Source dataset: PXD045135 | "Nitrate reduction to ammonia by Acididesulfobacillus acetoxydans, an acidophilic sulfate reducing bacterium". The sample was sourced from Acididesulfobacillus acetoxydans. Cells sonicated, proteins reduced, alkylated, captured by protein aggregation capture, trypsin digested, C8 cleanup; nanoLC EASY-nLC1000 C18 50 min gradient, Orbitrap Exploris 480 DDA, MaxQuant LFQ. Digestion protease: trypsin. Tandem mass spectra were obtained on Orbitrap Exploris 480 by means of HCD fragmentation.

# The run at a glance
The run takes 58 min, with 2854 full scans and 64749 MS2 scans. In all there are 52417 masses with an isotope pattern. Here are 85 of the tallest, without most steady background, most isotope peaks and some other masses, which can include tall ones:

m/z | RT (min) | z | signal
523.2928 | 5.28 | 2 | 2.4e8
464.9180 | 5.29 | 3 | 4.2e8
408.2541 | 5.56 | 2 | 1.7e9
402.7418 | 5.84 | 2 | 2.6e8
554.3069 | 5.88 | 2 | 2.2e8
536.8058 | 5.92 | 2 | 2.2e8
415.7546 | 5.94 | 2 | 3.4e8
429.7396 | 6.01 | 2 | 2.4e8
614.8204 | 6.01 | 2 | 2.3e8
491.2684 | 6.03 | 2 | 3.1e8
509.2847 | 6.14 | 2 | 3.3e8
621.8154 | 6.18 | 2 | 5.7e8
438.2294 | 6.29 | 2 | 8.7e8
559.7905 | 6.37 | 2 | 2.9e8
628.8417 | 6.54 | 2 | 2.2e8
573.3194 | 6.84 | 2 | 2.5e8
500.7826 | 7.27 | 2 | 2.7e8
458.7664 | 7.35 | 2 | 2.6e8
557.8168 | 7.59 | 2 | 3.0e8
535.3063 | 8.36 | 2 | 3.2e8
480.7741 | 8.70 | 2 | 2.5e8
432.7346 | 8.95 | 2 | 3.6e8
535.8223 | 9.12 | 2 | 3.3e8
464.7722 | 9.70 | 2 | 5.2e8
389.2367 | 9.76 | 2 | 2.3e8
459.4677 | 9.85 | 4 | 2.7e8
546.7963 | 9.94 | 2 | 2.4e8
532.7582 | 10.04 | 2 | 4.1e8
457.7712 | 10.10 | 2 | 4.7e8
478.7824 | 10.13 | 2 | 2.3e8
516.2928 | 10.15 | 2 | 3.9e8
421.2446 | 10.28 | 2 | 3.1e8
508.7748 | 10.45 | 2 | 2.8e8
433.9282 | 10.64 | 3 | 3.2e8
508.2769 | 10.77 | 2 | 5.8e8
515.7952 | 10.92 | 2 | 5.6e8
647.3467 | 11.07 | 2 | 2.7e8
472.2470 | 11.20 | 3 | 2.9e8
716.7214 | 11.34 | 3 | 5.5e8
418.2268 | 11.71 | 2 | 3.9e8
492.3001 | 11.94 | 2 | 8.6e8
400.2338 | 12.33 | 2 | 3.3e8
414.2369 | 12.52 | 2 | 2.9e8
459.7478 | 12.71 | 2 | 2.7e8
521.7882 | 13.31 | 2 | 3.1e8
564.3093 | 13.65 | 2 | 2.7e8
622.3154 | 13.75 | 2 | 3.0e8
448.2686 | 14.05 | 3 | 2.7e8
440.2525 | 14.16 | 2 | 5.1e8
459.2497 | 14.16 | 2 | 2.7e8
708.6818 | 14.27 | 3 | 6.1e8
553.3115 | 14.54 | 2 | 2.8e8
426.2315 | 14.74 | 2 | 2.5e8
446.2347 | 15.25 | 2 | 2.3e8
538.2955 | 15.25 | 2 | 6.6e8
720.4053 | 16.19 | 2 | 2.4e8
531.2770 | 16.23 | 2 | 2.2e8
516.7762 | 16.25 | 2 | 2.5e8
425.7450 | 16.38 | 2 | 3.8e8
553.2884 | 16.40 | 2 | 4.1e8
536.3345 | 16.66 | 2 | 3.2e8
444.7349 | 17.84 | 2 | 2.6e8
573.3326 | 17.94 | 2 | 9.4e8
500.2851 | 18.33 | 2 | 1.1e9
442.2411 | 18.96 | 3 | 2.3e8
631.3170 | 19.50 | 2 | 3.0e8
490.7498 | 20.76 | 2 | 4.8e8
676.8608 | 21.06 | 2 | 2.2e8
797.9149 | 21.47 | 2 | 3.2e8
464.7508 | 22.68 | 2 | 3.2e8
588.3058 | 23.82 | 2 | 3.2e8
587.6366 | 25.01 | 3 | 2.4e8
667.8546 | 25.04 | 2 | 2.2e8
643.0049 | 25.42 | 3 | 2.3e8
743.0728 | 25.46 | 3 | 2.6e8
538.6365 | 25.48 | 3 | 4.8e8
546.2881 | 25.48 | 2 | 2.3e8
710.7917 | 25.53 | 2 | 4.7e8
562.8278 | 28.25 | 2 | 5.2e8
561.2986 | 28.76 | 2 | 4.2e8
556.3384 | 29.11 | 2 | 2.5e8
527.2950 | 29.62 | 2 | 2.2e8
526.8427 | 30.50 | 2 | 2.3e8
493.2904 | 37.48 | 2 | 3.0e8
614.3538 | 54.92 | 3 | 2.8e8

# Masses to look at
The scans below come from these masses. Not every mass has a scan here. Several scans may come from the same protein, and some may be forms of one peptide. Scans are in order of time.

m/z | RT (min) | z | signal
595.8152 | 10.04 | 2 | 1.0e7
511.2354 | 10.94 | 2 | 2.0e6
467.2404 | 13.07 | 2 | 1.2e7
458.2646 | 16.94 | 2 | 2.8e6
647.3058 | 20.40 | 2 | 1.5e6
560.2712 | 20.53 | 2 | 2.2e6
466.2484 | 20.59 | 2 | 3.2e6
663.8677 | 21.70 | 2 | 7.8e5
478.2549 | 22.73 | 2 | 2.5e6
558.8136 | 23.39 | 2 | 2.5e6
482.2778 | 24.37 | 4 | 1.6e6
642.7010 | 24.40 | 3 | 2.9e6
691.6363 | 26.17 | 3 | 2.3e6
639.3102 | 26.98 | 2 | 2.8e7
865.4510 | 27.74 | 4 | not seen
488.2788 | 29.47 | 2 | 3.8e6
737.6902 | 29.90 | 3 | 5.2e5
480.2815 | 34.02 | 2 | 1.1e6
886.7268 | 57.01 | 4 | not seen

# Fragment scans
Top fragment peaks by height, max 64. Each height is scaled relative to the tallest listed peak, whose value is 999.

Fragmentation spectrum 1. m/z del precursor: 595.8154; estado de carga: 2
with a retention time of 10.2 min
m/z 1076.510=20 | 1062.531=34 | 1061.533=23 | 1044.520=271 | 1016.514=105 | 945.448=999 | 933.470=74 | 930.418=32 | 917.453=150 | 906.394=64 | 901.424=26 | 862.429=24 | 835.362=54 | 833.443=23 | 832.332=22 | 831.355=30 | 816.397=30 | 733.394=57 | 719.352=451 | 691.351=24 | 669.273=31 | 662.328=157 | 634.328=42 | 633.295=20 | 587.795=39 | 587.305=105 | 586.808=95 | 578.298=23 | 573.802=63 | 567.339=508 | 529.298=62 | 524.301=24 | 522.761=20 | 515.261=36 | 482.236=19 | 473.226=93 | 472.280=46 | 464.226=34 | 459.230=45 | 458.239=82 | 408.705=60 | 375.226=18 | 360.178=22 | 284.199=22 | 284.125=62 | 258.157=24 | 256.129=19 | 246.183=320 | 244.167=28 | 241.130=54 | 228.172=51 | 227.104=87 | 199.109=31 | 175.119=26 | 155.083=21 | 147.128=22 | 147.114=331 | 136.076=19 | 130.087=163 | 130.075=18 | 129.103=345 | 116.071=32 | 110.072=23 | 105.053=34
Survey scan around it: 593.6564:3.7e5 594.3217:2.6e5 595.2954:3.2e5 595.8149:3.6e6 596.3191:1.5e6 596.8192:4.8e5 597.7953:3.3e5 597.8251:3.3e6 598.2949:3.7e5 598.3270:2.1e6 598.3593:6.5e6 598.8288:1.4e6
Identified fragments: 945.448 b9; 719.352 b7; 129.103 y1-H2O; 147.114 y1; 246.183 y2; 1044.520 b10; 130.087 y1-NH3; 662.328 b6; 917.453 a9; 587.305 precursor-NH3^2; 586.808 precursor-H2O^2; 473.226 b9^2; 227.104 internal PE; 458.239 b4; 933.470 y9; 529.298 y5; 284.125 internal GPE; 408.705 b8^2; 733.394 y7; 241.130 b2-NH3; 228.172 y2-H2O; 472.280 y4; 515.261 b5; 464.226 b9-H2O^2; 199.109 internal PE-CO; 816.397 b8; 691.351 a7; 258.157 b2; 862.429 y8; 360.178 b7^2; 155.083 internal GP; 522.761 b10^2; 375.226 y3
Proposed sequence: TRAEGFGPEVK
Confidence in the match: almost certain

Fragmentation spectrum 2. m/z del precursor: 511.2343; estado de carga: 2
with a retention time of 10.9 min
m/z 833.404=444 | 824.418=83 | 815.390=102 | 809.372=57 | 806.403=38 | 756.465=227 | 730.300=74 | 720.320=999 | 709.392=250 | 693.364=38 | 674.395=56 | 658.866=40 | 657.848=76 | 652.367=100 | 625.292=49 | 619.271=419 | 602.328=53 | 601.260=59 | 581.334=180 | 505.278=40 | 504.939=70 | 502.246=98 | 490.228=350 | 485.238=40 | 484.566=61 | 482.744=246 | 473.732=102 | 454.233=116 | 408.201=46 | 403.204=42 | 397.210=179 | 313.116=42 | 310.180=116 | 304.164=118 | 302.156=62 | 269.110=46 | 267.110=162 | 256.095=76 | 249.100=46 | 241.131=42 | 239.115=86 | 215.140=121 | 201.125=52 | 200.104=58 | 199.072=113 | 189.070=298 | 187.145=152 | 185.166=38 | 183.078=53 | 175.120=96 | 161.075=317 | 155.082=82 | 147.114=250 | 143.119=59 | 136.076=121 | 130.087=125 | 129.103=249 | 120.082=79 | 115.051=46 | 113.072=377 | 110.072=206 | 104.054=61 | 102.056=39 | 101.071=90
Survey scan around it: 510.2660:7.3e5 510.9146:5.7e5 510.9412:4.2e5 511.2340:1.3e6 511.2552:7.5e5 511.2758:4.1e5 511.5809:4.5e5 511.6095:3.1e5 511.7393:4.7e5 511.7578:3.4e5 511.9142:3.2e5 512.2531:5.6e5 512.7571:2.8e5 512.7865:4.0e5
Identified fragments: 720.320 y6; 833.404 y7; 619.271 y5; 490.228 y4; 161.075 a2; 189.070 b2; 304.164 y2; 815.390 y7-H2O; 175.120 y1; 302.156 b3; 104.054 imm M; 601.260 y5-H2O; 408.201 y7-H2O^2; 403.204 b4; 102.056 imm E
Proposed sequence: GMLTEGEER
Confidence in the match: highly likely

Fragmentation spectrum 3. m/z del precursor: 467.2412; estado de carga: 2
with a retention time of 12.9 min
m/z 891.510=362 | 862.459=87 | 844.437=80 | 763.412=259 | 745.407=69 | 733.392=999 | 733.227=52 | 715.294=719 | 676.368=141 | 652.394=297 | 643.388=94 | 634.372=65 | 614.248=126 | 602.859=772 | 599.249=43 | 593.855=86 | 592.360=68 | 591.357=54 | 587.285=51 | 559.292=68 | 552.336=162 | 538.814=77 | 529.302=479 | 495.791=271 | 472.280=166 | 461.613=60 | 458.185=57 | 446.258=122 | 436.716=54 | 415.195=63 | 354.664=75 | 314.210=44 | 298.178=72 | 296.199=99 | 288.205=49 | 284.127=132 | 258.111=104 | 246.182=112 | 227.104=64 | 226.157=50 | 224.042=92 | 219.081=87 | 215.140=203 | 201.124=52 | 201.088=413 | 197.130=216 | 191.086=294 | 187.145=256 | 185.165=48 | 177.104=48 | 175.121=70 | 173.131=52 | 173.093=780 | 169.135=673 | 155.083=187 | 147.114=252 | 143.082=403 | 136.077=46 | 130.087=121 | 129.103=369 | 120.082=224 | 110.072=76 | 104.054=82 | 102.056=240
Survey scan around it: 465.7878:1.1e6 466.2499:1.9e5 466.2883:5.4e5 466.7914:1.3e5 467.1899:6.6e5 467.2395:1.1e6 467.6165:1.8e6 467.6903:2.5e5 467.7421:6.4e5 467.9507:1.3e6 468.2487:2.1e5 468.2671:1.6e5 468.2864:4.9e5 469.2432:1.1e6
Compared with scan 1, this peptide measures about 257.15 Da lighter. Shared peaks include that scan's y1, y2, y4, y5 and y7. Shifted by that mass: that scan's b4 to 201.088 (b2 here), b5 to 258.111 (b3 here).
Identified fragments: 733.392 y7; 173.093 a2; 529.302 y5; 201.088 b2; 129.103 y1-H2O; 147.114 y1; 102.056 imm E; 120.082 imm F; 472.280 y4; 676.368 y6; 284.127 internal GPE; 130.087 y1-NH3; 246.182 y2; 258.111 b3
Proposed sequence: AEGFGPEVK
Confidence in the match: almost certain
Another precursor seems to contribute: PVTLVKERFPSK (3+), giving 197.130 b2; 298.178 b3; 634.372 y5; 763.412 y6; 891.510 y7

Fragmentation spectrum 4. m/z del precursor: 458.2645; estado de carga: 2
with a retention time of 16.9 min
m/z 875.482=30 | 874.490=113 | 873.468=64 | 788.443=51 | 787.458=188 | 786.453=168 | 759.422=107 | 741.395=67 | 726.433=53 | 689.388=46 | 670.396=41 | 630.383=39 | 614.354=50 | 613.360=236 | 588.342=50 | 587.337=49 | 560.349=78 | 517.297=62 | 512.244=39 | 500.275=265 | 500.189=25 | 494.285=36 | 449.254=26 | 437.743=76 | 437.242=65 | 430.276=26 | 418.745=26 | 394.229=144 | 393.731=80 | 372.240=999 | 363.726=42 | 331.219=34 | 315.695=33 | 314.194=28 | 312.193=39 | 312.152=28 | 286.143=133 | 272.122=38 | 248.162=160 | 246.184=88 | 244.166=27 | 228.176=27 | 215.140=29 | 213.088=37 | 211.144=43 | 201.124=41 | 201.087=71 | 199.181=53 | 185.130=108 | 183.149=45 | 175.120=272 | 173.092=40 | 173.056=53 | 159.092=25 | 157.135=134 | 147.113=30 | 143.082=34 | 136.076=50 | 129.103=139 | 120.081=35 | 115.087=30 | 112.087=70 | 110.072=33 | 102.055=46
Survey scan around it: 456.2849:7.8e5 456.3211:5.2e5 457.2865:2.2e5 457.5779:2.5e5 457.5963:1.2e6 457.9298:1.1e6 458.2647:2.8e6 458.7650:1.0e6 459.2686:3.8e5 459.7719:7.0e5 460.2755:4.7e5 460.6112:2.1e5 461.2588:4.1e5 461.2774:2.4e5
Identified fragments: 372.240 y5^2; 175.120 y1; 500.275 y3-NH3; 613.360 y4-NH3; 286.143 b3; 112.087 imm R-NH3; 741.395 b6; 517.297 y3; 173.056 b2; 726.433 y5-NH3; 363.726 y5-NH3^2; 630.383 y4; 331.219 y2; 315.695 y4^2; 314.194 y2-NH3; 449.254 precursor-H2O^2; 159.092 imm W
Proposed sequence: GDLLWRR
Confidence in the match: highly likely

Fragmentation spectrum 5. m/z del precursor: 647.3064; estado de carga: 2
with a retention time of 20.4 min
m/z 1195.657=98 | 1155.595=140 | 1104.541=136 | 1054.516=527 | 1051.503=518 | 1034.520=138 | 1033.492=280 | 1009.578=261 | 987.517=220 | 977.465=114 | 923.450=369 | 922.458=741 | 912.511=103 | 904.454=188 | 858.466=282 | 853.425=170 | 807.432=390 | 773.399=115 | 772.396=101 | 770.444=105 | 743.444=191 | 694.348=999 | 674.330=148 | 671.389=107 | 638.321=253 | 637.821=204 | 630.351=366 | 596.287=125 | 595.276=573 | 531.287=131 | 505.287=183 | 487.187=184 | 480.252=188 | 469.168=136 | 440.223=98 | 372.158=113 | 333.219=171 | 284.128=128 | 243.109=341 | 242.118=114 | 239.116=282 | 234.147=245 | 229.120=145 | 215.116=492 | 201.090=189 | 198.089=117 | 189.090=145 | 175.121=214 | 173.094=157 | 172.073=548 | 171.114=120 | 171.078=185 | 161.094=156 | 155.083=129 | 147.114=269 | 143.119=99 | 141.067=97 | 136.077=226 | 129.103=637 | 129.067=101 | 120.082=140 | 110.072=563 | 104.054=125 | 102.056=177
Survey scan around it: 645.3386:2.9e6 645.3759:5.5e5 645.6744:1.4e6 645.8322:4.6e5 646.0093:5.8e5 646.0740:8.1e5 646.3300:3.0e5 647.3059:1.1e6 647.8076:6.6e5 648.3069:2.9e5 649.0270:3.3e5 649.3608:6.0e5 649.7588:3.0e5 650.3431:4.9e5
Identified fragments: 694.348 y6; 922.458 y8; 129.103 y1-H2O; 595.276 y5; 172.073 b3; 1051.503 y9; 215.116 a4; 807.432 y7; 630.351 y6-CH4SO; 243.109 b4; 858.466 y8-CH4SO; 1033.492 y9-H2O; 147.114 y1; 234.147 y2; 201.090 internal AE; 480.252 y4; 904.454 y8-H2O; 487.187 b6; 102.056 imm E; 333.219 y3; 173.094 internal AE-CO; 229.120 internal DI; 1104.541 y10-H2O; 469.168 b6-H2O; 104.054 imm M; 372.158 b5; 129.067 internal GA
Proposed sequence: GGGAEDIVDM[+15.9949]VSK
Confidence in the match: almost certain

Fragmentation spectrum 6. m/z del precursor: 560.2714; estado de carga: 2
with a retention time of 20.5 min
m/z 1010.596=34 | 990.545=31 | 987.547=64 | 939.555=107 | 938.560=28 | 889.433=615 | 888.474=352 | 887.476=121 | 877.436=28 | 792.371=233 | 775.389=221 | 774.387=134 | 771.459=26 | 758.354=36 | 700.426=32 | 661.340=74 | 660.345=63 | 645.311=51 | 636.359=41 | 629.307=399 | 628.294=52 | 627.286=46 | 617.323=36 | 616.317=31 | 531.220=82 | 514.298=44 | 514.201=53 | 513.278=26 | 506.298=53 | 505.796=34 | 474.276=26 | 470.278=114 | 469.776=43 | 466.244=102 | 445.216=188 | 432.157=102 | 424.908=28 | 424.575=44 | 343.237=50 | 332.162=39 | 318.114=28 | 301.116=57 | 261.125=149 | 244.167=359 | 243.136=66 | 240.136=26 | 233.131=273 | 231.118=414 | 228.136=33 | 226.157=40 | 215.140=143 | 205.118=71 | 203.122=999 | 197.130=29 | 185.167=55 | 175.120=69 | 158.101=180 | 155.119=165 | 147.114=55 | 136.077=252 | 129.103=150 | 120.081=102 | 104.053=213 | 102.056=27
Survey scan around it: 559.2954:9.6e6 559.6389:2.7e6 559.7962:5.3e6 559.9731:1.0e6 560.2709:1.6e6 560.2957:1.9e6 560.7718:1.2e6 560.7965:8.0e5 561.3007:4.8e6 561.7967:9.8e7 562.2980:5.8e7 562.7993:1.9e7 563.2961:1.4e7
Identified fragments: nothing assigned
Proposed sequence: no peptide assigned

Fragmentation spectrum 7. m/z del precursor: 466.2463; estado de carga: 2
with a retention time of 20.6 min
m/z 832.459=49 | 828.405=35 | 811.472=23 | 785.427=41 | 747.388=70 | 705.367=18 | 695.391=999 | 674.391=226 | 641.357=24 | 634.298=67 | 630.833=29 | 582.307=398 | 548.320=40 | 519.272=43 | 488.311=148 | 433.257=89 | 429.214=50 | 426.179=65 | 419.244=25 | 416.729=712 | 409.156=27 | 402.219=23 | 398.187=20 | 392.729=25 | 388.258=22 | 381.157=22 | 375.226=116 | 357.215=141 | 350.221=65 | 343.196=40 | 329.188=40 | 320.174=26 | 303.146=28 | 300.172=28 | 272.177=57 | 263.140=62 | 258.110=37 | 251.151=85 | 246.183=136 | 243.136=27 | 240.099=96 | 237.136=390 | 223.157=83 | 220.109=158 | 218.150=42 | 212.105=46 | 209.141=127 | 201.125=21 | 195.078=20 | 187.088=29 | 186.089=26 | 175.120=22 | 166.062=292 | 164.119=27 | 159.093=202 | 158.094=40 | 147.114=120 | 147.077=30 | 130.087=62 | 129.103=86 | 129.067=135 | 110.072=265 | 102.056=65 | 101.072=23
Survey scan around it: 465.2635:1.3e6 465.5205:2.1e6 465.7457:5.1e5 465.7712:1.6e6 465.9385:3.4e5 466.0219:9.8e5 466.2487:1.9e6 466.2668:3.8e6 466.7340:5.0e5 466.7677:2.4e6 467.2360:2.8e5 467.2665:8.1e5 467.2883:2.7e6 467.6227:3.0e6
Identified fragments: 674.391 y5; 159.093 imm W; 488.311 y4; 357.215 y3-H2O; 246.183 y2; 147.114 y1; 375.226 y3; 240.099 b2-H2O; 129.103 y1-H2O; 426.179 b3-H2O; 102.056 a1; 130.087 y1-NH3; 429.214 internal WIE; 785.427 y6-NH3; 329.188 y5-NH3^2; 258.110 b2; 101.072 imm Q
Proposed sequence: EQWIEVK
Confidence in the match: highly likely

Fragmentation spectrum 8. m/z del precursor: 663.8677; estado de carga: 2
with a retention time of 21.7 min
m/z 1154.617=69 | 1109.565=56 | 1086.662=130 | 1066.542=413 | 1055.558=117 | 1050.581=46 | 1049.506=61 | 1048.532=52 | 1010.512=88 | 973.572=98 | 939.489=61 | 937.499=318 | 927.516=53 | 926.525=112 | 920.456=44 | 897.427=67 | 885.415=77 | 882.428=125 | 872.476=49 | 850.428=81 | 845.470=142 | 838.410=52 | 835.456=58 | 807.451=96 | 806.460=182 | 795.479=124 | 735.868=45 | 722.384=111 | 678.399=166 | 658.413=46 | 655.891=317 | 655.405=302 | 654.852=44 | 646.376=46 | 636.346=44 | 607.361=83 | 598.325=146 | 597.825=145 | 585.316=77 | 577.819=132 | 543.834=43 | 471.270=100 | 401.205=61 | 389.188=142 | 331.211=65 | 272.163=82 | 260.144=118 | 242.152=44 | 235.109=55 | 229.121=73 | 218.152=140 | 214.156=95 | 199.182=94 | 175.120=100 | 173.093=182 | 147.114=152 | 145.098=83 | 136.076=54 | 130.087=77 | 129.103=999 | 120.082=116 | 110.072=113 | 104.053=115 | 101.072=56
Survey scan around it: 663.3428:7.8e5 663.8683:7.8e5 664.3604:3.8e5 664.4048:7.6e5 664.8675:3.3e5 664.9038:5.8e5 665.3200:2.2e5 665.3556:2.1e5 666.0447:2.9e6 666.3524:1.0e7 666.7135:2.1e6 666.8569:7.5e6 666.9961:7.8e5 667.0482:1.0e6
Identified fragments: 129.103 y1-H2O; 173.093 b2; 147.114 y1; 218.152 y2; 577.819 y10^2; 795.479 y7; 1055.558 y9; 104.053 imm M; 110.072 imm H; 926.525 y8; 1010.512 b9; 145.098 a2; 272.163 b3; 130.087 y1-NH3; 1154.617 y10; 897.427 b8; 401.205 b4; 1109.565 b10; 658.413 y6; 654.852 precursor-H2O^2
Proposed sequence: TAVEMHDLLVAK
Confidence in the match: highly likely
Another precursor seems to contribute: MKEMQAYIGVR (2+), giving 175.120 y1; 260.144 b2; 331.211 y3; 389.188 b3; 607.361 y5; 678.399 y6; 806.460 y7; 937.499 y8; 1066.542 y9

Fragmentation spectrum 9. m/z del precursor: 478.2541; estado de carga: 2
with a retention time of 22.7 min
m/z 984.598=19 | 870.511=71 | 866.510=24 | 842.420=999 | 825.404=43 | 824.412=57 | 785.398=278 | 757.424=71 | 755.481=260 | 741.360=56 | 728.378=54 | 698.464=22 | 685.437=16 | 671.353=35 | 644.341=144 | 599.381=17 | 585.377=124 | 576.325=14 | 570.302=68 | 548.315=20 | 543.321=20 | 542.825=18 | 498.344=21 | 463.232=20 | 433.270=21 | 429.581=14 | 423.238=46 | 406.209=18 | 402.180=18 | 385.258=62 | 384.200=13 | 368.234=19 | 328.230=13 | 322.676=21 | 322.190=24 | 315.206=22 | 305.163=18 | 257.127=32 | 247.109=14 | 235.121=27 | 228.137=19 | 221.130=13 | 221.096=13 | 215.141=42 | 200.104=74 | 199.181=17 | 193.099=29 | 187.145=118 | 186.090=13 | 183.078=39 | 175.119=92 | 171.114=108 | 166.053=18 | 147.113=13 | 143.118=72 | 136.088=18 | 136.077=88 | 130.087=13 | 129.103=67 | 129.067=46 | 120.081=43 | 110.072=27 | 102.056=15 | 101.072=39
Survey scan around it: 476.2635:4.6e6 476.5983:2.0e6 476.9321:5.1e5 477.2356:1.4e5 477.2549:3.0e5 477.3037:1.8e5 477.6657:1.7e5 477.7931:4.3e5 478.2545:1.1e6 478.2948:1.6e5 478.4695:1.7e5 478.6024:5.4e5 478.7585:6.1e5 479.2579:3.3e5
Identified fragments: 842.420 y8; 785.398 y7; 171.114 b2; 175.119 y1; 143.118 a2; 570.302 y4; 824.412 y8-H2O; 728.378 y6; 423.238 y3; 120.081 imm F; 825.404 y8-NH3; 671.353 y5; 322.190 y2; 228.137 b3; 406.209 y3-NH3; 305.163 y2-NH3; 384.200 y7-H2O^2
Proposed sequence: IGGGTFTFR
Confidence in the match: almost certain
Another precursor seems to contribute: AQGLSIPLR (2+), giving 200.104 b2; 257.127 b3; 385.258 y3; 498.344 y4; 585.377 y5; 698.464 y6; 755.481 y7

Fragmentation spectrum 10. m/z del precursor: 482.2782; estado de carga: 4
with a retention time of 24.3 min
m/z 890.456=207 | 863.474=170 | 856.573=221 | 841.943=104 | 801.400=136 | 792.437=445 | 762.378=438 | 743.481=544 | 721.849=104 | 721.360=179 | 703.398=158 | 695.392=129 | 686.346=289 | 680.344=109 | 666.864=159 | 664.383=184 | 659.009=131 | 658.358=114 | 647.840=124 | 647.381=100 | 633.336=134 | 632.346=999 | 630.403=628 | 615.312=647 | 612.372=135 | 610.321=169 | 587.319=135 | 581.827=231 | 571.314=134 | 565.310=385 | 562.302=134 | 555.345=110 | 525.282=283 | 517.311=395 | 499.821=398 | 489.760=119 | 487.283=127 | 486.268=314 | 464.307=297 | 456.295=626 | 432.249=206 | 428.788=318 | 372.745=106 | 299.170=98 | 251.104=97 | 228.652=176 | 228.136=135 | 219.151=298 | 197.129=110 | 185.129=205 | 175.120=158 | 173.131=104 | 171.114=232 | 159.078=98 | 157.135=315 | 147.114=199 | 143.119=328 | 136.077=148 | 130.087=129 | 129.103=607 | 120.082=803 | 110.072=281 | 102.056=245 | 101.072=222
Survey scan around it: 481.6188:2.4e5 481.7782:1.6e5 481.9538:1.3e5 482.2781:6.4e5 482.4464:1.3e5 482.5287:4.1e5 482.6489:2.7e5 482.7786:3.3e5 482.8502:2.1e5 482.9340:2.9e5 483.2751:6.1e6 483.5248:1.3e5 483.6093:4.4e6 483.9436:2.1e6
Identified fragments: 615.312 b5; 630.403 y5; 129.103 y1-H2O; 743.481 y6; 499.821 y9^2; 517.311 y4; 428.788 y7^2; 486.268 b4; 464.307 y8^2; 686.346 b6; 102.056 imm E; 101.072 imm Q; 856.573 y7; 147.114 y1; 612.372 y5-H2O; 587.319 a5; 130.087 y1-NH3; 658.358 a6; 555.345 y10-NH3^2; 647.381 y12-H2O^2
Proposed sequence: LRSEEANQAALLLDRVK
Confidence in the match: almost certain

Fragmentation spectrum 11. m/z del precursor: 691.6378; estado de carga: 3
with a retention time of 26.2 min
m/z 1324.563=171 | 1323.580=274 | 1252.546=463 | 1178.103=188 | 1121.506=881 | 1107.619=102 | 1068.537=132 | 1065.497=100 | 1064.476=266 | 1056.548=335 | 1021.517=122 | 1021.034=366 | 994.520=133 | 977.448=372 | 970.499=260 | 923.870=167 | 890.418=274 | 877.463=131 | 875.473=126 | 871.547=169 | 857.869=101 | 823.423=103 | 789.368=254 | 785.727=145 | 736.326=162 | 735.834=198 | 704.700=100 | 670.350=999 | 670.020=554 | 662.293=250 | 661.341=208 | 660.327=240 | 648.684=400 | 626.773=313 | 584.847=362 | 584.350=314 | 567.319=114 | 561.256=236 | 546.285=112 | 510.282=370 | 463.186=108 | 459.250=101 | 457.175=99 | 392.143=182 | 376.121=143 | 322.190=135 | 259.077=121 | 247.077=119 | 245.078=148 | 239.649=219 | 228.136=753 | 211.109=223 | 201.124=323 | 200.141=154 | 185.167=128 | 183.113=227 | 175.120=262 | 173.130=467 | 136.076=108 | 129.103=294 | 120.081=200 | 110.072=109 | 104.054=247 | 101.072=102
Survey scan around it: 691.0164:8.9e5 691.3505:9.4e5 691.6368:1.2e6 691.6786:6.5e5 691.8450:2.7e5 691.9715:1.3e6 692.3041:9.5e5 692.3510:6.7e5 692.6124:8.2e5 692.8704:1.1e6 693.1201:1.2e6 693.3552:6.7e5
Identified fragments: 1121.506 y10; 228.136 b2; 1252.546 y11; 977.448 y8; 626.773 y11^2; 890.418 y7; 1323.580 y12; 1064.476 y9; 175.120 y1; 789.368 y6; 662.293 y12^2; 104.054 imm M; 660.327 y5; 561.256 y10^2; 211.109 b2-NH3; 120.081 imm F; 735.834 y13^2; 200.141 a2; 245.078 internal DE; 376.121 internal MDE; 322.190 y2; 247.077 internal MD; 546.285 y4; 110.072 imm H; 463.186 internal DEFA; 857.869 y15^2; 459.250 y3; 457.175 b4-NH3
Proposed sequence: LNMDEFAMGSSTENSHFR
Confidence in the match: almost certain

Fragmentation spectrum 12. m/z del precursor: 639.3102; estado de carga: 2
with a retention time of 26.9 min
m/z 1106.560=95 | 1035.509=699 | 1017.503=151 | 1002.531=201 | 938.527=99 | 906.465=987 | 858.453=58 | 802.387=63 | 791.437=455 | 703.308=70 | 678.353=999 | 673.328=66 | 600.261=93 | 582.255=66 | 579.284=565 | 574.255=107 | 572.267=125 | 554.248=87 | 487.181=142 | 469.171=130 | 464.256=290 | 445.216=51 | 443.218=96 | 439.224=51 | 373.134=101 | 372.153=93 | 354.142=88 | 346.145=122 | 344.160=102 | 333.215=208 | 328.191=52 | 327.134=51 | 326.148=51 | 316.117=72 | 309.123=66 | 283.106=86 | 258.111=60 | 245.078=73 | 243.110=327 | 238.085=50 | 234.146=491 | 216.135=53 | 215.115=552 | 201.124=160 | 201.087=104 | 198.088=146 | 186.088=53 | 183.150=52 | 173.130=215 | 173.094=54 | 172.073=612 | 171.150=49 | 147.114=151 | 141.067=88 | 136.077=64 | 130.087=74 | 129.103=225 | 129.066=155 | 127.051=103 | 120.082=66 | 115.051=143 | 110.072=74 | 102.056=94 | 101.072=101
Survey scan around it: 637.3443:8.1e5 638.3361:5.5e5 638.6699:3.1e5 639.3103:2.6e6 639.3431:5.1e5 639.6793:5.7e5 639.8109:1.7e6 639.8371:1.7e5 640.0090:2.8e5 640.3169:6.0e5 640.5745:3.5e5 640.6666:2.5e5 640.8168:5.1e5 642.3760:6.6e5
Against scan 5, this peptide measures about 15.99 Da lighter. The peaks in common include that scan's b3, b4, b5, b6, y1, y2 and y3. Moved by the same mass: that scan's y4 to 464.256, y5 to 579.284, y6 to 678.353, y7 to 791.437, y8 to 906.465.
Identified fragments: 678.353 y6; 906.465 y8; 1035.509 y9; 172.073 b3; 579.284 y5; 215.115 a4; 234.146 y2; 791.437 y7; 243.110 b4; 464.256 y4; 129.103 y1-H2O; 333.215 y3; 129.066 internal GA; 147.114 y1; 1017.503 y9-H2O; 115.051 b2; 487.181 b6; 469.171 b6-H2O; 572.267 a7; 346.145 internal VDM; 201.087 internal AE; 344.160 a5; 101.072 internal GA-CO; 373.134 internal GAED; 443.218 internal DIVD; 102.056 imm E; 600.261 b7; 372.153 b5; 354.142 b5-H2O; 130.087 y1-NH3; 245.078 internal ED; 316.117 internal AED; 582.255 b7-H2O; 258.111 internal GAE; 173.094 internal AE-CO; 216.135 y2-H2O; 186.088 internal GGA; 328.191 internal DIV; 445.216 internal VDMV
Proposed sequence: GGGAEDIVDMVSK
Confidence in the match: almost certain

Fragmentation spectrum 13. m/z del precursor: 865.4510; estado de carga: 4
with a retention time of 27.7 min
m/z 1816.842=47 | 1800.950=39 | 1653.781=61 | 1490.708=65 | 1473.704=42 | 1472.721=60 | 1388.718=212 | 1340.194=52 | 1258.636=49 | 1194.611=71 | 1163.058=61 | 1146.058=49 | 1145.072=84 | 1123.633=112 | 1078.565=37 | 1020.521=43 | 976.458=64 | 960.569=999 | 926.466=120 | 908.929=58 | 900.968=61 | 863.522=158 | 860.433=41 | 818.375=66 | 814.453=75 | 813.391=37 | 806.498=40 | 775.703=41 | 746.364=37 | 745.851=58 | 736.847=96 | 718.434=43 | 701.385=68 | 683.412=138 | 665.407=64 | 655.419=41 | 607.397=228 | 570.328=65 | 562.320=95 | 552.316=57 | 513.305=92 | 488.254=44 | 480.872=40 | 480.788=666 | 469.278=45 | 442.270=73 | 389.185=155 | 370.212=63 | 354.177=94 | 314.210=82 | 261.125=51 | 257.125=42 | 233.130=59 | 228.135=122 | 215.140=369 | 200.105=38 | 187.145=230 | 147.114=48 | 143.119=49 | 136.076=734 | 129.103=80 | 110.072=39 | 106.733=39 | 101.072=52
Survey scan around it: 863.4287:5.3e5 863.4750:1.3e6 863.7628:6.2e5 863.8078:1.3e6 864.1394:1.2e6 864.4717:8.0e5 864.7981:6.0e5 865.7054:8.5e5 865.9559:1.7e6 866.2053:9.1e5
Identified fragments: 960.569 y9; 136.076 imm Y; 480.788 y9^2; 215.140 b2; 187.145 a2; 607.397 y5; 863.522 y8; 389.185 internal PYQ; 683.412 b7; 228.135 internal VQ; 1123.633 y10; 562.320 y10^2; 354.177 internal PGAQ; 513.305 b5; 1145.072 y21^2; 314.210 b3; 129.103 y1-H2O; 442.270 b4; 1194.611 y22^2; 570.328 b6; 665.407 b7-H2O; 370.212 internal QAGL; 900.968 y17^2; 233.130 internal PY-CO; 552.316 b6-H2O; 101.072 imm Q; 261.125 internal PY; 1258.636 y23^2; 147.114 y1; 488.254 internal PYQV; 718.434 y6-NH3; 257.125 internal QAG; 655.419 a7; 806.498 y7; 110.072 imm H; 1800.950 y17; 200.105 internal QA
Proposed sequence: TLVQAGLPYQVSYTHPASSATYYPGAQPLHIK
Confidence in the match: almost certain

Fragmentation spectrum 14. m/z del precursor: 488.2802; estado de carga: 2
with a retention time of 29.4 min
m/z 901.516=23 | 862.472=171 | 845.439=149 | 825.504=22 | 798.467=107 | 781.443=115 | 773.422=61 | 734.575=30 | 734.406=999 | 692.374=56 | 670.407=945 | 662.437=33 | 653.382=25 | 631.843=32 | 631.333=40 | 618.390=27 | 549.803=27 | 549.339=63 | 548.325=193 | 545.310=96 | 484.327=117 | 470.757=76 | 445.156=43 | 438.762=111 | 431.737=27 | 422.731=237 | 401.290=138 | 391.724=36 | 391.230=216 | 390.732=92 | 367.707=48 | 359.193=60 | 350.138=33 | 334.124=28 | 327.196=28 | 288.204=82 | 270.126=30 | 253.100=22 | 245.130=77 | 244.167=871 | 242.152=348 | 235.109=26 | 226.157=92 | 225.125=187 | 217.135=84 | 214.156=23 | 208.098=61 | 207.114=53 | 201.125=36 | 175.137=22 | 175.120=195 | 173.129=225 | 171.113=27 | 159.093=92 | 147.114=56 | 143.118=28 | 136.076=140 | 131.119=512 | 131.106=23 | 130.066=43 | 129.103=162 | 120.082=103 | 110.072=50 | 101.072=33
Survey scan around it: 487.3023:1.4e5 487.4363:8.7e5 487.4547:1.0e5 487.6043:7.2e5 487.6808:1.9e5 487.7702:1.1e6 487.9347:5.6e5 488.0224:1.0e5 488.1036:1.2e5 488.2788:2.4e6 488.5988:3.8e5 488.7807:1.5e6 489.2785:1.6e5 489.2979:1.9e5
Identified fragments: 734.406 y5; 670.407 y5-CH4SO; 242.152 b2; 175.120 y1; 548.325 y4; 225.125 b2-NH3; 862.472 y6; 845.439 y6-NH3; 401.290 y3; 484.327 y4-CH4SO; 798.467 y6-CH4SO; 159.093 imm W; 288.204 y2; 359.193 y5-NH3^2; 367.707 y5^2; 101.072 imm Q; 431.737 y6^2; 214.156 a2
Proposed sequence: LQWM[+15.9949]LLR
Confidence in the match: almost certain

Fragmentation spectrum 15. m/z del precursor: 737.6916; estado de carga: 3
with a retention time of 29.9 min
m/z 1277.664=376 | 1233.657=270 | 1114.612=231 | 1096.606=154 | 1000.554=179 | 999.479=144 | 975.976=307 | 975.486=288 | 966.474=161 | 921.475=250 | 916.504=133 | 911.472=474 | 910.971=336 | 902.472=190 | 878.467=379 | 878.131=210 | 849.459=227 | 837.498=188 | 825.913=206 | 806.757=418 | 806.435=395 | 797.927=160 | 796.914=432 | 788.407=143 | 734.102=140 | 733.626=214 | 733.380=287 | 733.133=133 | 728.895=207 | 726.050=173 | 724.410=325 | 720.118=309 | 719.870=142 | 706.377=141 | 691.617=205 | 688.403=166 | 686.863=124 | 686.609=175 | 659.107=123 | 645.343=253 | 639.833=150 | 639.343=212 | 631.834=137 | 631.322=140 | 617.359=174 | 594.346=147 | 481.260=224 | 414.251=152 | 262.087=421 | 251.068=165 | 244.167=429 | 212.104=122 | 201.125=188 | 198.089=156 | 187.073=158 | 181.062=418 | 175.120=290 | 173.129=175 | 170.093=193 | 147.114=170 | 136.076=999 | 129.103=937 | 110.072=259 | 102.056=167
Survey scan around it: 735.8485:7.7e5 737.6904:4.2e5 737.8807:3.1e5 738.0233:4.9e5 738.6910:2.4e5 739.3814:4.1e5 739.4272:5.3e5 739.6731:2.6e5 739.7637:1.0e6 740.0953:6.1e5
Identified fragments: 136.076 imm Y; 129.103 y1-H2O; 911.472 y15^2+i; 796.914 y13^2; 244.167 y2; 262.087 b2; 1277.664 y10; 910.971 y15^2; 724.410 y6; 975.486 y16^2; 110.072 imm H; 1114.612 y9; 639.343 y10^2; 902.472 y15-NH3^2; 837.498 y7; 1000.554 y8; 147.114 y1; 102.056 imm E; 966.474 y16-H2O^2; 198.089 b2-CH4SO; 1096.606 y9-H2O; 788.407 y13-NH3^2; 686.863 y11-H2O^2
Proposed sequence: NM[+15.9949]EDIDSIYNYINTHKPK
Confidence in the match: almost certain

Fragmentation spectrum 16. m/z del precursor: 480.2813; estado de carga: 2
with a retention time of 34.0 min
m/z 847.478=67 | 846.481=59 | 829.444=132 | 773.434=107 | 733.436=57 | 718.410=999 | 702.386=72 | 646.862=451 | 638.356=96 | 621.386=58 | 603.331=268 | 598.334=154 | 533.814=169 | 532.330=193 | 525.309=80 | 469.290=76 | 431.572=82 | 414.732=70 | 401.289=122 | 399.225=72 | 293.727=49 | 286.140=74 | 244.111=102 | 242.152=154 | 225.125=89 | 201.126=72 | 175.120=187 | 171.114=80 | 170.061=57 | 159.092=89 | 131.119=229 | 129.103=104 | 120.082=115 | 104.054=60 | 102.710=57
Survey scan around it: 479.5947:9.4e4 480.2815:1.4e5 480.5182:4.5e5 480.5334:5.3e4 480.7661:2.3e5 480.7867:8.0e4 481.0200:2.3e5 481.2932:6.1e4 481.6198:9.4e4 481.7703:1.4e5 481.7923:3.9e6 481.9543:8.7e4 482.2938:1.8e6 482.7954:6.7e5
Against scan 14, this peptide measures about 16.00 Da lighter. Recurring here: that scan's b2, y1 and y3. Moved by the same mass: scan 14's y4 to 532.330, y5 to 718.410.
Identified fragments: 718.410 y5; 532.330 y4; 175.120 y1; 242.152 b2; 829.444 y6-NH3; 401.289 y3; 159.092 imm W; 225.125 b2-NH3; 104.054 imm M
Proposed sequence: LQWMLLR
Confidence in the match: almost certain

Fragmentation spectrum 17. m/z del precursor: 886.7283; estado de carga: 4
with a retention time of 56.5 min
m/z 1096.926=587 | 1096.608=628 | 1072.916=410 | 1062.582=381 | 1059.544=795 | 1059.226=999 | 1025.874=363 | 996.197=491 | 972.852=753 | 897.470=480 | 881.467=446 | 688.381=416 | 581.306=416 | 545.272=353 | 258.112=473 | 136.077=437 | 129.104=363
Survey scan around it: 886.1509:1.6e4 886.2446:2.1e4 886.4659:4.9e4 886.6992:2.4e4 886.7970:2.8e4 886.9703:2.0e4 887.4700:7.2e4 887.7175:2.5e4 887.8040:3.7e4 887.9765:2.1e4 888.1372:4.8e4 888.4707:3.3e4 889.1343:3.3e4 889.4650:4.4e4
Identified fragments: nothing assigned
Proposed sequence: no confident match

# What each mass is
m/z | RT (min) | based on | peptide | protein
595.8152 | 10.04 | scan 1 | TRAEGFGPEVK | gatA
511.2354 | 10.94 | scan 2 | GMLTEGEER | Helix_turn_helix multiple antibiotic resistance protein (A0A8S0VVY5)
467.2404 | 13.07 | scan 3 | AEGFGPEVK | gatA
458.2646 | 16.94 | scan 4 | GDLLWRR | 5-dehydro-4-deoxy-D-glucuronate isomerase (A0A8S0WA91)
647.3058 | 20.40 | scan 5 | GGGAEDIVDM[+15.9949]VSK | gatA
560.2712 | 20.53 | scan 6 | unknown | -
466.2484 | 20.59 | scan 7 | EQWIEVK | Coenzyme A disulfide reductase (A0A8S0Y3U5)
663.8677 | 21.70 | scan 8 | TAVEMHDLLVAK | gatA
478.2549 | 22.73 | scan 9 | IGGGTFTFR | Aldose 1-/Glucose-6-phosphate 1-epimerase (A0A8S0VWF2)
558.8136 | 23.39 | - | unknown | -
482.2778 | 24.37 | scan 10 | LRSEEANQAALLLDRVK | 5-dehydro-4-deoxy-D-glucuronate isomerase (A0A8S0WA91)
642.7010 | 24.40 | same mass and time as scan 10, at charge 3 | LRSEEANQAALLLDRVK | 5-dehydro-4-deoxy-D-glucuronate isomerase (A0A8S0WA91)
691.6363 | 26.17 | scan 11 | LNMDEFAMGSSTENSHFR | gatA
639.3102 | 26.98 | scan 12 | GGGAEDIVDMVSK | gatA
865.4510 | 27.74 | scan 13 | TLVQAGLPYQVSYTHPASSATYYPGAQPLHIK | Coenzyme A disulfide reductase (A0A8S0Y3U5)
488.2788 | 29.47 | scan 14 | LQWM[+15.9949]LLR | Helix_turn_helix multiple antibiotic resistance protein (A0A8S0VVY5)
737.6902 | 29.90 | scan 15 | NM[+15.9949]EDIDSIYNYINTHKPK | Coenzyme A disulfide reductase (A0A8S0Y3U5)
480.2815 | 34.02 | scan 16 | LQWMLLR | Helix_turn_helix multiple antibiotic resistance protein (A0A8S0VVY5)
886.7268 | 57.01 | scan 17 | unknown | -

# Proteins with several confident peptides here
- Scans 1, 3, 5, 8, 11 and 12: 5 peptides of Glutamyl-tRNA(Gln) amidotransferase subunit A (gatA, A0A8S0Y3T6). These scans cover residues 7-18, 122-139 and 333-356 of its 496 residues.
- Scans 2, 14 and 16: 2 peptides of Helix_turn_helix multiple antibiotic resistance protein (DEACI_0875, A0A8S0VVY5). These scans cover residues 24-32 and 36-42 of its 142 residues.
- Scans 4 and 10: 2 peptides of 5-dehydro-4-deoxy-D-glucuronate isomerase (DEACI_0482, A0A8S0WA91). These scans cover residues 147-153 and 291-307 of its 339 residues.
- Scans 7, 13 and 15: 3 peptides of Coenzyme A disulfide reductase (DEACI_2816, A0A8S0Y3U5). These scans cover residues 90-96, 136-153 and 349-380 of its 561 residues.